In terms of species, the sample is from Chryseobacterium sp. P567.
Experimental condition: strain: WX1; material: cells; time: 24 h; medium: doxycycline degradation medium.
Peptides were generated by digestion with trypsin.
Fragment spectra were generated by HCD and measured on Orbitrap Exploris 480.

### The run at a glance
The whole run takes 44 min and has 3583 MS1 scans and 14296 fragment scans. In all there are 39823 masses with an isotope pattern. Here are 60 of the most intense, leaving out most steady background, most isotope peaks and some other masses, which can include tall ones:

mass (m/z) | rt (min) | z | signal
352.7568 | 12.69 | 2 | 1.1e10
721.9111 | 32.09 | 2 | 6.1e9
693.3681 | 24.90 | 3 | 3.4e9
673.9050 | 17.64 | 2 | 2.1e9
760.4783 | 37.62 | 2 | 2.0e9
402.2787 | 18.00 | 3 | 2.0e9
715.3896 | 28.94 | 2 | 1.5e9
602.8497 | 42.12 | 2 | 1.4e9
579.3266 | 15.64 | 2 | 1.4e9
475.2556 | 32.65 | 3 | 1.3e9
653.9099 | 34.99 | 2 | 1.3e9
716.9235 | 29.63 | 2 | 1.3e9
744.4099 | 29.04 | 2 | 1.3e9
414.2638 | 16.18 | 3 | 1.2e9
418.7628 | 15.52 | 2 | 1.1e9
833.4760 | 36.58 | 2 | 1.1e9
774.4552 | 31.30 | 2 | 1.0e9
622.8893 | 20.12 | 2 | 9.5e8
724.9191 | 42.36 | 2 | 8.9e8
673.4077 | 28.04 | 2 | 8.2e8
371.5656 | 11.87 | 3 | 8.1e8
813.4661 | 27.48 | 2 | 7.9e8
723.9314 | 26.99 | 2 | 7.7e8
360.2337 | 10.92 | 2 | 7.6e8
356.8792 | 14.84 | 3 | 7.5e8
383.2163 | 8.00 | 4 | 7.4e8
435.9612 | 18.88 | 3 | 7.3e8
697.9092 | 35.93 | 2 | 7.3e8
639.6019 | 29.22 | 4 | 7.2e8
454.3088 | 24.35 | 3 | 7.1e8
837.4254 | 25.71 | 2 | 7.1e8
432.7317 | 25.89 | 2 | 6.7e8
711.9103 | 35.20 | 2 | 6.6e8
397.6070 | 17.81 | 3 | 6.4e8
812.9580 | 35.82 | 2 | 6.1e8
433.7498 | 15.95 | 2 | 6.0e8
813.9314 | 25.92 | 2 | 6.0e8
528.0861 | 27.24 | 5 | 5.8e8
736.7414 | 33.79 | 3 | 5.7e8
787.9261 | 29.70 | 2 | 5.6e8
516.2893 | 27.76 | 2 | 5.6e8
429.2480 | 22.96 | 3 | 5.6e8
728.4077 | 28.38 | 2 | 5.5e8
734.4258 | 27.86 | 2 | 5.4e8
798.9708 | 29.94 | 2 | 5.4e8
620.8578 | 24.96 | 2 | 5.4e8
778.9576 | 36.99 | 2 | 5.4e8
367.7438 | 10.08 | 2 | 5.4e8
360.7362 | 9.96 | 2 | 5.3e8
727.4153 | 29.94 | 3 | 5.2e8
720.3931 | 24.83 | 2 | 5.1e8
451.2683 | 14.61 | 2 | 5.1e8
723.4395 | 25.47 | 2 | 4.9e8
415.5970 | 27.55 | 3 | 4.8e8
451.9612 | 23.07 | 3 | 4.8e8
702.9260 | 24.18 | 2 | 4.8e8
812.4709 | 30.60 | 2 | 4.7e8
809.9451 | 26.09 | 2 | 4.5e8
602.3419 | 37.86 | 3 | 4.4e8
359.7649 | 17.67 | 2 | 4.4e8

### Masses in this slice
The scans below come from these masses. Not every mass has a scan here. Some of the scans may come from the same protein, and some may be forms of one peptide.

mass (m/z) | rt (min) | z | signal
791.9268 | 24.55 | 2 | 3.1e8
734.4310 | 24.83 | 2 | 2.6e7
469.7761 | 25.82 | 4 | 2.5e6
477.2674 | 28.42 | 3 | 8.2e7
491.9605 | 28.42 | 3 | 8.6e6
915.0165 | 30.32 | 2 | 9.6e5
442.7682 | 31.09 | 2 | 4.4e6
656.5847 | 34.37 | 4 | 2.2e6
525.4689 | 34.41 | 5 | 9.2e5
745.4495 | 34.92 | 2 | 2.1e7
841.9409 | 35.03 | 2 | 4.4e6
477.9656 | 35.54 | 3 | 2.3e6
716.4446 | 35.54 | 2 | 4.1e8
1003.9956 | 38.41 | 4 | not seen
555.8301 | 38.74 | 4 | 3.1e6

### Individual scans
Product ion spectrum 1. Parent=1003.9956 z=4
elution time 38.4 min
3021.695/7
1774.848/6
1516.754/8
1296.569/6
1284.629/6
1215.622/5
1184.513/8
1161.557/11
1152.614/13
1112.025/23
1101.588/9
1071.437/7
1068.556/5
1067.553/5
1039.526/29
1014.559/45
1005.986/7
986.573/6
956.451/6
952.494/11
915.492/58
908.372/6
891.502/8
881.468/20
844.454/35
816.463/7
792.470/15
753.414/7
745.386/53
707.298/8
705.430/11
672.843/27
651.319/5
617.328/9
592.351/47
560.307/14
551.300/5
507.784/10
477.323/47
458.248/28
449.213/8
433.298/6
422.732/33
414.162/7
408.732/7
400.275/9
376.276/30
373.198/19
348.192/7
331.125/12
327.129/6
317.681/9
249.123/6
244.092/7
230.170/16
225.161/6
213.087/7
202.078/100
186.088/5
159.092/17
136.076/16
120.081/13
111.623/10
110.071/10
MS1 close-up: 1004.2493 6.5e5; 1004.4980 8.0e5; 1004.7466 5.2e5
Peak identities: y1 +K[TMT6plex] (376.276); y2 +T (477.323); y3 +D (592.351); y4 +I (705.430); y5 +S (792.470); y6 +C[Carbamidomethyl] (952.494); y7 +S (1039.526); y8 +L (1152.614); y11 +SNY (1516.754); y13 +EE (1774.848); y14(2+) +H (956.451); y15(2+) +V (1005.986); y17(2+) +PD (1112.025); y18(2+) +V (1161.557); y20(2+) +FV (1284.629); b2 +[TMT6plex]-GI (400.275); b3 +C[Carbamidomethyl] (560.307); b4 +G (617.328); b5 +Q (745.386); b6 +V (844.454); b7 +A (915.492); b8 +V (1014.559); b9 +S (1101.588); a6 (816.463); internal GQ (186.088); internal PD (213.087); internal NE (244.092); internal TF (249.123); internal SNE (331.125); internal TFV (348.192); internal PDVH (449.213); internal PDVHEE (707.298); immonium H (110.071); immonium F (120.081); immonium Y (136.076); tag ion (230.170)
What it could be:
#1 [TMT6plex]-GIC[Carbamidomethyl]GQVAVSNETFVVPDVHEESNYLSC[Carbamidomethyl]SIDTK[TMT6plex] (99%)
From: GAF domain-containing protein (EG352_21415, A0A1Z3VXK0, Chryseobacterium indologenes)

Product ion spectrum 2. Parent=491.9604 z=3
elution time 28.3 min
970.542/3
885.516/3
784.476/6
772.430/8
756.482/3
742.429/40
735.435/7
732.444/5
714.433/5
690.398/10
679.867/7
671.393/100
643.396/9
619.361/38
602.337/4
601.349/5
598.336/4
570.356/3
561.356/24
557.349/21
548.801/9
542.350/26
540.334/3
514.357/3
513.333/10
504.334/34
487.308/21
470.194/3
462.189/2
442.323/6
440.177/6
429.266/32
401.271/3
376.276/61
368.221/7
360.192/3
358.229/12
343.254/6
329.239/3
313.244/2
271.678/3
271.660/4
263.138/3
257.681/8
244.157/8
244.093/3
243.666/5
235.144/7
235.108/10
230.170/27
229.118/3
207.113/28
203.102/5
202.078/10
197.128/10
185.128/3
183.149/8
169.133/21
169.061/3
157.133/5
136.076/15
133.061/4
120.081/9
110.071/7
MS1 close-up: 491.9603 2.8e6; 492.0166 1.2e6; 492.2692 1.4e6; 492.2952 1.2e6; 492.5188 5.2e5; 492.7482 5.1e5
Peak identities: y1 +K[TMT6plex] (376.276); y2 +Q (504.334); y3 +N[Deamidated] (619.361); y4 +L (732.444); b1 +[TMT6plex]-Q (358.229); b2 +A (429.266); b3 +I (542.350); b4 +E (671.393); b5 +A (742.429); b7 +LN[Deamidated] (970.542); y2-17 (487.308); y2-17(2+) (244.157); y3-18 (601.349); y3-17 (602.337); y4-18 (714.433); a2 (401.271); a3 (514.357); a4 (643.396); internal AI-28 (157.133); internal AI (185.128); internal LN[Deamidated] (229.118); internal N[Deamidated]Q (244.093); tag ion (230.170)
What it could be:
#1 [TMT6plex]-QAIEALN[Deamidated]QK[TMT6plex] (99%)
From: RNA-binding protein (EU348_21585, A0A411DTJ1, Chryseobacterium indologenes)

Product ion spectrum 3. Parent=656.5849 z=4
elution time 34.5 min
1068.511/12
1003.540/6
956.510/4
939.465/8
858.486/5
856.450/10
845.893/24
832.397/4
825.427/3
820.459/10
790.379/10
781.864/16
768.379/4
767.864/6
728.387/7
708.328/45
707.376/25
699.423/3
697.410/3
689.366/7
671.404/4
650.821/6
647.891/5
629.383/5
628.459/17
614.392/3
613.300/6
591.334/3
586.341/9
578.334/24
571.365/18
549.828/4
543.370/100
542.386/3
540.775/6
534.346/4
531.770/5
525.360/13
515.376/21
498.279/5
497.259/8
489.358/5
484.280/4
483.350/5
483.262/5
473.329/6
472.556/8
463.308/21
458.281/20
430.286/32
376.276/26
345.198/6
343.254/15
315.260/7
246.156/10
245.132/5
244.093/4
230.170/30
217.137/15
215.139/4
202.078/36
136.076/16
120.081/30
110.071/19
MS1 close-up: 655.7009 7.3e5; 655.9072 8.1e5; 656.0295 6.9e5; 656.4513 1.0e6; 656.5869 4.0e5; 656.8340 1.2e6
Peak identities: y1 +K[TMT6plex] (376.276); y2 +S (463.308); y3 +D (578.334); y4 +E (707.376); y5 +L (820.459); b1 +[TMT6plex]-D (345.198); b3 +VF (591.334); b4 +H (728.387); b5 +Q (856.450); b6(2+) +H (497.259); b7(2+) +S (540.775); b9(2+) +YG (650.821); b10(2+) +D (708.328); b10(3+) (472.556); b11(2+) +F (781.864); b12(2+) +Q (845.893); y4-18 (689.366); y14-18(2+) (939.465); b7-18(2+) (531.770); b8-18(2+) (613.300); immonium H (110.071); immonium F (120.081); immonium Y (136.076); tag ion (230.170)
What it could be:
#1 [TMT6plex]-DVFHQHSYGDFQLLEDSK[TMT6plex] (99%)
From: 2-succinyl-5-enolpyruvyl-6-hydroxy-3-cyclohexene-1-carboxylate synthase (menD, A0A411DP98, Chryseobacterium indologenes)

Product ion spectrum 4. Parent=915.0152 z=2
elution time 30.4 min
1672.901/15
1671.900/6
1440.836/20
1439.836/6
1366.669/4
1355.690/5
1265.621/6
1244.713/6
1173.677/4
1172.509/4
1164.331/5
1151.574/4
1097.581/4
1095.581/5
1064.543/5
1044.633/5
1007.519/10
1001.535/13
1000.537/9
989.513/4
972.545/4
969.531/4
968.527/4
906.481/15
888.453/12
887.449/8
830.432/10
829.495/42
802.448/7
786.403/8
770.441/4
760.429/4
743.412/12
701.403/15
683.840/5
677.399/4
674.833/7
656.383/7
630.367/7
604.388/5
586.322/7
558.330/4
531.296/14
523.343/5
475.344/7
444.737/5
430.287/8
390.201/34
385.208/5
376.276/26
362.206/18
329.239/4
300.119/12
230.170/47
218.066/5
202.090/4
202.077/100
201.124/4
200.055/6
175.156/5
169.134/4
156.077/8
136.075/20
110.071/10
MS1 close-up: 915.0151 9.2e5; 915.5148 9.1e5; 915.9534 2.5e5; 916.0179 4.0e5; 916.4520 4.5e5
Peak identities: y1 +K[TMT6plex] (376.276); y2 +V (475.344); y3 +E (604.388); y5 +PQ (829.495); y11 (1439.836); b1 +[TMT6plex]-C[Carbamidomethyl] (390.201); b3 +PV (586.322); b5 +AE (786.403); b6 +T (887.449); b7 +L (1000.537); b8 +P (1097.581); a1 (362.206); a3 (558.330); a7 (972.545); tag ion (230.170)
What it could be:
#1 [TMT6plex]-C[Carbamidomethyl]PVAETLPQEVK[TMT6plex] (99%)
From: SUF system Fe-S cluster assembly protein (EG352_15400, A0A1Z3W6F9, Chryseobacterium indologenes)

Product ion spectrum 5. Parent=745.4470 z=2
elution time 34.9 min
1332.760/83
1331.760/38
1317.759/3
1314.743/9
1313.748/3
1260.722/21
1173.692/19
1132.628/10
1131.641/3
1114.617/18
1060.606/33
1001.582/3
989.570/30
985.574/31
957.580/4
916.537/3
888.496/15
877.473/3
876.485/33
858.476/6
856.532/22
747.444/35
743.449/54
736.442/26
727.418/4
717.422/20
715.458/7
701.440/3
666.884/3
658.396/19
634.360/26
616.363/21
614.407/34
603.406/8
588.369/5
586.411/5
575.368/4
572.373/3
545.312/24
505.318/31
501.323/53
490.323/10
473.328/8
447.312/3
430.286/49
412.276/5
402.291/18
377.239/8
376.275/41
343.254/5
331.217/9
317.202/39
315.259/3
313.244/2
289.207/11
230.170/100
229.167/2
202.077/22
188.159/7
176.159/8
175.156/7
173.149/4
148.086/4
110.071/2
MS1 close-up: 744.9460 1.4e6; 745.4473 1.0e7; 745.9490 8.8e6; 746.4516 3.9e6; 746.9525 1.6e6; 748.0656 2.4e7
Peak identities: y1 +K[TMT6plex] (376.275); y2 +E (505.318); y3 +E (634.360); y4 +L (747.444); y5 +E (876.485); y6 +L (989.570); y7 +A (1060.606); y8 +L (1173.692); b1 +[TMT6plex]-S (317.202); b2 +L (430.286); b3 +A (501.323); b4 +L (614.407); b5 +E (743.449); b6 +L (856.532); b7 +E (985.574); b8 +E (1114.617); y5-18 (858.476); b2-18 (412.276); a1 (289.207); a2 (402.291); a3 (473.328); a4 (586.411); a5 (715.458); a7 (957.580); prec-18(2+) (736.442); tag ion (230.170)
What it could be:
#1 [TMT6plex]-SLALELEEK[TMT6plex] (99%)
From: Fe-S cluster assembly ATPase SufC (sufC, A0A411DRM2, Chryseobacterium indologenes)

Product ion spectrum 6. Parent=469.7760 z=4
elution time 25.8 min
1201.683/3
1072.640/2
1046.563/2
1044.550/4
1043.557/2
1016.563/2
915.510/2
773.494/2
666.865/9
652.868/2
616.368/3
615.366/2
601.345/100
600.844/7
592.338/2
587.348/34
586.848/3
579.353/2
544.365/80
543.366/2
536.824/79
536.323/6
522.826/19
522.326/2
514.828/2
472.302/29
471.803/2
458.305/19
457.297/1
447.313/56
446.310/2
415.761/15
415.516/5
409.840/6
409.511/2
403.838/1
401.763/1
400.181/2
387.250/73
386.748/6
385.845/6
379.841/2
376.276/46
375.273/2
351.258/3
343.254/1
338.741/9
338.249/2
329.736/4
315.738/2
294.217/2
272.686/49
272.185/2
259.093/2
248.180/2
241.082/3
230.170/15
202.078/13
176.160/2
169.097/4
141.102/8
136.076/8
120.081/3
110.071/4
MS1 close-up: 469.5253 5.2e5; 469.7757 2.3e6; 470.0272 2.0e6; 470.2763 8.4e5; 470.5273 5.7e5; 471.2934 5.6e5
Peak identities: y1 +K[TMT6plex] (376.276); y2 +A (447.313); y3 +P (544.365); y3(2+) (272.686); b1(2+) +[TMT6plex]-K[TMT6plex] (294.217); b2(2+) +A (329.736); b3 +N[Deamidated] (773.494); b3(2+) (387.250); b4(2+) +G (415.761); b5(2+) +L (472.302); b6 +E (1072.640); b6(2+) (536.824); b7 +E (1201.683); b7(2+) (601.345); b8(2+) +M (666.865); b7-18(2+) (592.338); internal PA-28 (141.102); internal PA (169.097); internal EE-18 (241.082); internal EE (259.093); tag ion (230.170)
What it could be:
#1 [TMT6plex]-K[TMT6plex]AN[Deamidated]GLEEMPAK[TMT6plex] (99%)
From: Fe-S cluster assembly ATPase SufC (sufC, A0A411DRM2, Chryseobacterium indologenes)

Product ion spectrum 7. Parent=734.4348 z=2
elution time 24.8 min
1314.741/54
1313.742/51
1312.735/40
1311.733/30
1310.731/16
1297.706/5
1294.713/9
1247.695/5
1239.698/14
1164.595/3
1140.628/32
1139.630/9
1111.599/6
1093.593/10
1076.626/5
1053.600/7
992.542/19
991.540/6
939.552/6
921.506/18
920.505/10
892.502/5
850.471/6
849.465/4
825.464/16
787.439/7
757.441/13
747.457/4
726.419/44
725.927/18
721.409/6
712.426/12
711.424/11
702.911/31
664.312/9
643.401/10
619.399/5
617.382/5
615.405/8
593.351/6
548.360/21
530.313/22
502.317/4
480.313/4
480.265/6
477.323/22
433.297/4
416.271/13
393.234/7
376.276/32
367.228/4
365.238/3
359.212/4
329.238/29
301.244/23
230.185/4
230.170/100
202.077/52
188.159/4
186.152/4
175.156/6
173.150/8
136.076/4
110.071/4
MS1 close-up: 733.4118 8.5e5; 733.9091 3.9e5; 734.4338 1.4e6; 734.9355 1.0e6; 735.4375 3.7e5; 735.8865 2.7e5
Peak identities: y1 +K[TMT6plex] (376.276); y2 +T (477.323); y3 +A (548.360); y4 +Y (711.424); y5 +N (825.464); y8 +SNI (1139.630); b1 +[TMT6plex]-V (329.238); b2 +S (416.271); b3 +N (530.313); b4 +I (643.401); b5 +N (757.441); b6 +Y (920.505); b7 +A (991.540); a1 (301.244); a3 (502.317); a4 (615.405); immonium Y (136.076); tag ion (230.170)
What it could be:
#1 [TMT6plex]-VSNINYATK[TMT6plex] (99%)
From: RNA-binding protein (EU348_21585, A0A411DTJ1, Chryseobacterium indologenes)

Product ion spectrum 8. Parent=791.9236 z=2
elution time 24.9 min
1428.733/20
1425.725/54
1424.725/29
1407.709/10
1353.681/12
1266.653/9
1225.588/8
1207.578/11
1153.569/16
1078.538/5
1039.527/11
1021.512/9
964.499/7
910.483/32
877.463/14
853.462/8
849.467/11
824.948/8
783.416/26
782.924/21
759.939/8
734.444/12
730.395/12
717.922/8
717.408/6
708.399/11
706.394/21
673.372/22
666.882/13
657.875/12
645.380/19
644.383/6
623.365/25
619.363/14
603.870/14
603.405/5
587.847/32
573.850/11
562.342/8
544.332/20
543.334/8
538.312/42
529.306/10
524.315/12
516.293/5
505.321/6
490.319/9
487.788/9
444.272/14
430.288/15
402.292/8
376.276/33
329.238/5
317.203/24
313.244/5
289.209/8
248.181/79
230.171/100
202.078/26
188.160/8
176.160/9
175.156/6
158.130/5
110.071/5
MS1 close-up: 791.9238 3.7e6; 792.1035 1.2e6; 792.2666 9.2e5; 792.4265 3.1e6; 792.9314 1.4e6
Peak identities: y1 +K[TMT6plex] (376.276); y2 +E (505.321); y3 +G (562.342); y4 +G (619.363); y5 +S (706.394); y6 +F (853.462); y7 +G (910.483); y8 +E (1039.527); y9 +N (1153.569); y10 +L (1266.653); b1 +[TMT6plex]-S (317.203); b2 +L (430.288); b3 +N (544.332); b4 +E (673.372); b5 +G (730.395); b6 +F (877.463); b7 +S (964.499); b8 +G (1021.512); b9 +G (1078.538); b10 +E (1207.578); a1 (289.209); a2 (402.292); a4 (645.380); a6 (849.467); prec-18(2+) (782.924); prec-17(2+) (783.416); tag ion (230.171)
What it could be:
#1 [TMT6plex]-SLNEGFSGGEK[TMT6plex] (99%)
From: Fe-S cluster assembly ATPase SufC (sufC, A0A411DRM2, Chryseobacterium indologenes)

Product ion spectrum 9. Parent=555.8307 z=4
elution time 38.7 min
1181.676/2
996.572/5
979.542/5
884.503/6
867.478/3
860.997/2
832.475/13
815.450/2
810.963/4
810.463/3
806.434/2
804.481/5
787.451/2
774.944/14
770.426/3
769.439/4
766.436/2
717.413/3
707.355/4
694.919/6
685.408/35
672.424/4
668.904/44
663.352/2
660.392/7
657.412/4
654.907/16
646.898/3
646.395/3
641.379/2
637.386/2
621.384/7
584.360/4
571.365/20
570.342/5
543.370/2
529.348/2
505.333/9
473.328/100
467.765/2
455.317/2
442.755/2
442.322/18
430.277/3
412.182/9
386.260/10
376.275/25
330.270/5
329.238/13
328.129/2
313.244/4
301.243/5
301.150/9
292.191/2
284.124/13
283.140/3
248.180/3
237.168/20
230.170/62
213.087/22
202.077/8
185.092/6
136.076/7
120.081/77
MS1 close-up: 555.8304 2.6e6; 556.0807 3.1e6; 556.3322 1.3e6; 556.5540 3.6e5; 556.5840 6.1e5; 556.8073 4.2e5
Peak identities: y1 +K[TMT6plex] (376.275); y2 +P (473.328); y2(2+) (237.168); y4 +AQ (672.424); y5 +D (787.451); y6 +P (884.503); y6(2+) (442.755); y7(2+) +K[TMT6plex] (621.384); y8(2+) +F (694.919); b1 +[TMT6plex]-V (329.238); b2 +L (442.322); b3 +E (571.365); b4 +N (685.408); b5 +F (832.475); b6 +F (979.542); b7(2+) +K[TMT6plex] (668.904); b9(2+) +PD (774.944); b10(2+) +A (810.463); y2-18 (455.317); y3-17 (584.360); y5-18 (769.439); y5-17 (770.426); y6-17 (867.478); b5-17 (815.450); b7-17(2+) (660.392); b9-17(2+) (766.436); a1 (301.243); a3 (543.370); a4 (657.412); a5 (804.481); internal PD-28 (185.092); internal PD (213.087); internal PDA (284.124); internal PDAQ (412.182); internal FK[TMT6plex] (505.333); internal K[TMT6plex]PD (570.342); internal K[TMT6plex]PDA (641.379); internal FK[TMT6plex]PD (717.413); immonium F (120.081); tag ion (230.170); b10(2+) iso1 (810.963)
What it could be:
#1 [TMT6plex]-VLENFFK[TMT6plex]PDAQPK[TMT6plex] (99%)
From: 2-succinyl-5-enolpyruvyl-6-hydroxy-3-cyclohexene-1-carboxylate synthase (menD, A0A411DP98, Chryseobacterium indologenes)

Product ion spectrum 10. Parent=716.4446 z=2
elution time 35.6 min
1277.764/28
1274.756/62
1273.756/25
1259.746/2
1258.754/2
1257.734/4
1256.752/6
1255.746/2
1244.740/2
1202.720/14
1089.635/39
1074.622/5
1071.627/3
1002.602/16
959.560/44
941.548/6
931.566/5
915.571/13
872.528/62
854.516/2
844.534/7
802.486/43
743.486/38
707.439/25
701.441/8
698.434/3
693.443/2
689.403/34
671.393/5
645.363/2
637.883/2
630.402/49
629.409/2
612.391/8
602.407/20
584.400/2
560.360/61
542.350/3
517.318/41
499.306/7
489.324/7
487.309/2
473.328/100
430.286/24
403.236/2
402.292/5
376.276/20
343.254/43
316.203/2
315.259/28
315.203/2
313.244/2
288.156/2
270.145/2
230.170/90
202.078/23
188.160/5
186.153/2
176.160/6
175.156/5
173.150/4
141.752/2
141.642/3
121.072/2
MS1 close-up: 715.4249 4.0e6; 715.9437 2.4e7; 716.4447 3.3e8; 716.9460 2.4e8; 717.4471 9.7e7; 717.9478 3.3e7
Peak identities: y1 +K[TMT6plex] (376.276); y2 +P (473.328); y3 +S (560.360); y4 +E (689.403); y5 +L (802.486); y6 +I (915.571); y7 +S (1002.602); y8 +S (1089.635); b1 +[TMT6plex]-L (343.254); b2 +S (430.286); b3 +S (517.318); b4 +I (630.402); b5 +L (743.486); b6 +E (872.528); b7 +S (959.560); y3-18 (542.350); y4-18 (671.393); y8-18 (1071.627); b3-18 (499.306); b4-18 (612.391); b6-18 (854.516); b7-18 (941.548); a1 (315.259); a2 (402.292); a3 (489.324); a4 (602.407); a6 (844.534); a7 (931.566); prec-18(2+) (707.439); internal SSI-18 (270.145); internal SSI (288.156); tag ion (230.170)
What it could be:
#1 [TMT6plex]-LSSILESPK[TMT6plex] (99%)
From: GAF domain-containing protein (EG352_21415, A0A1Z3VXK0, Chryseobacterium indologenes)

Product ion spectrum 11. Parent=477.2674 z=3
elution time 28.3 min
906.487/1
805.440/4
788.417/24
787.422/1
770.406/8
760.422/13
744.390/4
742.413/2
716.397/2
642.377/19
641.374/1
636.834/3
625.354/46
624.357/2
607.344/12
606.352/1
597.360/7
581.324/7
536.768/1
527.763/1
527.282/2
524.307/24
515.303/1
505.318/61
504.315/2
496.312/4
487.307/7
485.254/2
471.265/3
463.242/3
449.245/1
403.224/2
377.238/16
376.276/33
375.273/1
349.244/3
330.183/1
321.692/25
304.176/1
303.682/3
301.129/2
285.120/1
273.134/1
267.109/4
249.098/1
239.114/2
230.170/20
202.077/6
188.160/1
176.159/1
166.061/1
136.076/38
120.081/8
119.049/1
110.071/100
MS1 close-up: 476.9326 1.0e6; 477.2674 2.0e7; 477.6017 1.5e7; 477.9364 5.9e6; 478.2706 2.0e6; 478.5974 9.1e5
Peak identities: y1 +K[TMT6plex] (376.276); y2 +E (505.318); y3 +H (642.377); y3(2+) (321.692); y4 +Y (805.440); y4(2+) (403.224); y5 +T (906.487); y6(2+) +F (527.282); b1 +[TMT6plex]-F (377.238); b2 +F (524.307); b3 +T (625.354); b4 +Y (788.417); b5(2+) +H (463.242); b6(2+) +E (527.763); y2-18 (487.307); y4-18 (787.422); b3-18 (607.344); b4-18 (770.406); a1 (349.244); a2 (496.312); a3 (597.360); a4 (760.422); prec-18(3+) (471.265); internal HE-28 (239.114); internal HE-18 (249.098); internal HE (267.109); internal YH-28 (273.134); internal YH (301.129); immonium H (110.071); immonium F (120.081); immonium Y (136.076); tag ion (230.170)
What it could be:
#1 [TMT6plex]-FFTYHEK[TMT6plex] (95%)
From: Riboflavin biosynthesis protein RibD (ribD, A0A411DPK2, Chryseobacterium indologenes)

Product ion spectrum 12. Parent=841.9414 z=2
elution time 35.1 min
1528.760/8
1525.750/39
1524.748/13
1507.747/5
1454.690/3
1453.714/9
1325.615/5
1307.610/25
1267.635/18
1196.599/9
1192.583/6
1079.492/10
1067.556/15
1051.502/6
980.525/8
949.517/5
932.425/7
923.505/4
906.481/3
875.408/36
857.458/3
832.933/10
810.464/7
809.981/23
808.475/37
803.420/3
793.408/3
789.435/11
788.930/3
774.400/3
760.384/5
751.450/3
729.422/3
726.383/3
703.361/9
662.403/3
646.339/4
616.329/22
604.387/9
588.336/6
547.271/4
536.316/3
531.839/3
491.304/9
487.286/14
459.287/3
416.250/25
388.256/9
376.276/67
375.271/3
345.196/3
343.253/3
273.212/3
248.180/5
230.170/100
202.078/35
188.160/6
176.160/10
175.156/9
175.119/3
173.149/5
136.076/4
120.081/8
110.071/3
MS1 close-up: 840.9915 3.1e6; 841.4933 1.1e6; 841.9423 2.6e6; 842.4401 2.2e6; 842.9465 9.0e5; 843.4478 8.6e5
Peak identities: y1 +K[TMT6plex] (376.276); y2 +D (491.304); y3 +L (604.387); y4 +F (751.450); y5 +G (808.475); y6 +D (923.505); y7 +G (980.525); y8 +S (1067.556); y9 +E (1196.599); y10 +A (1267.635); b1 +[TMT6plex]-W (416.250); b2 +A (487.286); b3 +E (616.329); b4 +S (703.361); b5 +G (760.384); b6 +D (875.408); b7 +G (932.425); b8 +F (1079.492); b9 +L (1192.583); b10 +D (1307.610); y6-17 (906.481); a1 (388.256); a2 (459.287); a3 (588.336); a8 (1051.502); prec-18(2+) (832.933); immonium F (120.081); tag ion (230.170)
What it could be:
#1 [TMT6plex]-WAESGDGFLDK[TMT6plex] (99%)
From: Riboflavin biosynthesis protein RibD (ribD, A0A411DPK2, Chryseobacterium indologenes)

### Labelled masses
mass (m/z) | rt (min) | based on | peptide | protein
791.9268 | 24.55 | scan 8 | [TMT6plex]-SLNEGFSGGEK[TMT6plex] | sufC
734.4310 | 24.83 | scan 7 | [TMT6plex]-VSNINYATK[TMT6plex] | RNA-binding protein (A0A411DTJ1)
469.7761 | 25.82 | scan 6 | [TMT6plex]-K[TMT6plex]AN[Deamidated]GLEEMPAK[TMT6plex] | sufC
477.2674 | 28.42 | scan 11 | [TMT6plex]-FFTYHEK[TMT6plex] | ribD
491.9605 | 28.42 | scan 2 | [TMT6plex]-QAIEALN[Deamidated]QK[TMT6plex] | RNA-binding protein (A0A411DTJ1)
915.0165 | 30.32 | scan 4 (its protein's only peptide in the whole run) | [TMT6plex]-C[Carbamidomethyl]PVAETLPQEVK[TMT6plex] | SUF system Fe-S cluster assembly protein (A0A1Z3W6F9) (rests on one peptide)
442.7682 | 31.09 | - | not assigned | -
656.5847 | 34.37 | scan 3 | [TMT6plex]-DVFHQHSYGDFQLLEDSK[TMT6plex] | menD
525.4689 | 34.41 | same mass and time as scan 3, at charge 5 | [TMT6plex]-DVFHQHSYGDFQLLEDSK[TMT6plex] | menD
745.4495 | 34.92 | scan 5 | [TMT6plex]-SLALELEEK[TMT6plex] | sufC
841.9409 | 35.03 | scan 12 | [TMT6plex]-WAESGDGFLDK[TMT6plex] | ribD
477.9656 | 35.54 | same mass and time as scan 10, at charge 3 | [TMT6plex]-LSSILESPK[TMT6plex] | GAF domain-containing protein (A0A1Z3VXK0)
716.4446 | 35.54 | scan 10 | [TMT6plex]-LSSILESPK[TMT6plex] | GAF domain-containing protein (A0A1Z3VXK0)
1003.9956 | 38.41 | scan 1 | [TMT6plex]-GIC[Carbamidomethyl]GQVAVSNETFVVPDVHEESNYLSC[Carbamidomethyl]SIDTK[TMT6plex] | GAF domain-containing protein (A0A1Z3VXK0)
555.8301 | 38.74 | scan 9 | [TMT6plex]-VLENFFK[TMT6plex]PDAQPK[TMT6plex] | menD

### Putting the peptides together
- Scans 1 and 10: 2 peptides of GAF domain-containing protein (EG352_21415, A0A1Z3VXK0, Chryseobacterium indologenes). These scans cover residues 8-16 and 72-103 of its 149 residues.
- Scans 2 and 7: 2 peptides of RNA-binding protein (EU348_21585, A0A411DTJ1, Chryseobacterium indologenes). These scans cover residues 5-13 and 56-64 of its 116 residues.
- Scans 3 and 9: 2 peptides of 2-succinyl-5-enolpyruvyl-6-hydroxy-3-cyclohexene-1-carboxylate synthase (menD, A0A411DP98, Chryseobacterium indologenes). These scans cover residues 123-140 and 521-533 of its 556 residues.
- Scans 5, 6 and 8: 3 peptides of Fe-S cluster assembly ATPase SufC (sufC, A0A411DRM2, Chryseobacterium indologenes). These scans cover residues 109-119, 142-152 and 232-240 of its 247 residues.
- Scans 11 and 12: 2 peptides of Riboflavin biosynthesis protein RibD (ribD, A0A411DPK2, Chryseobacterium indologenes). These scans cover residues 141-147 and 156-166 of its 341 residues.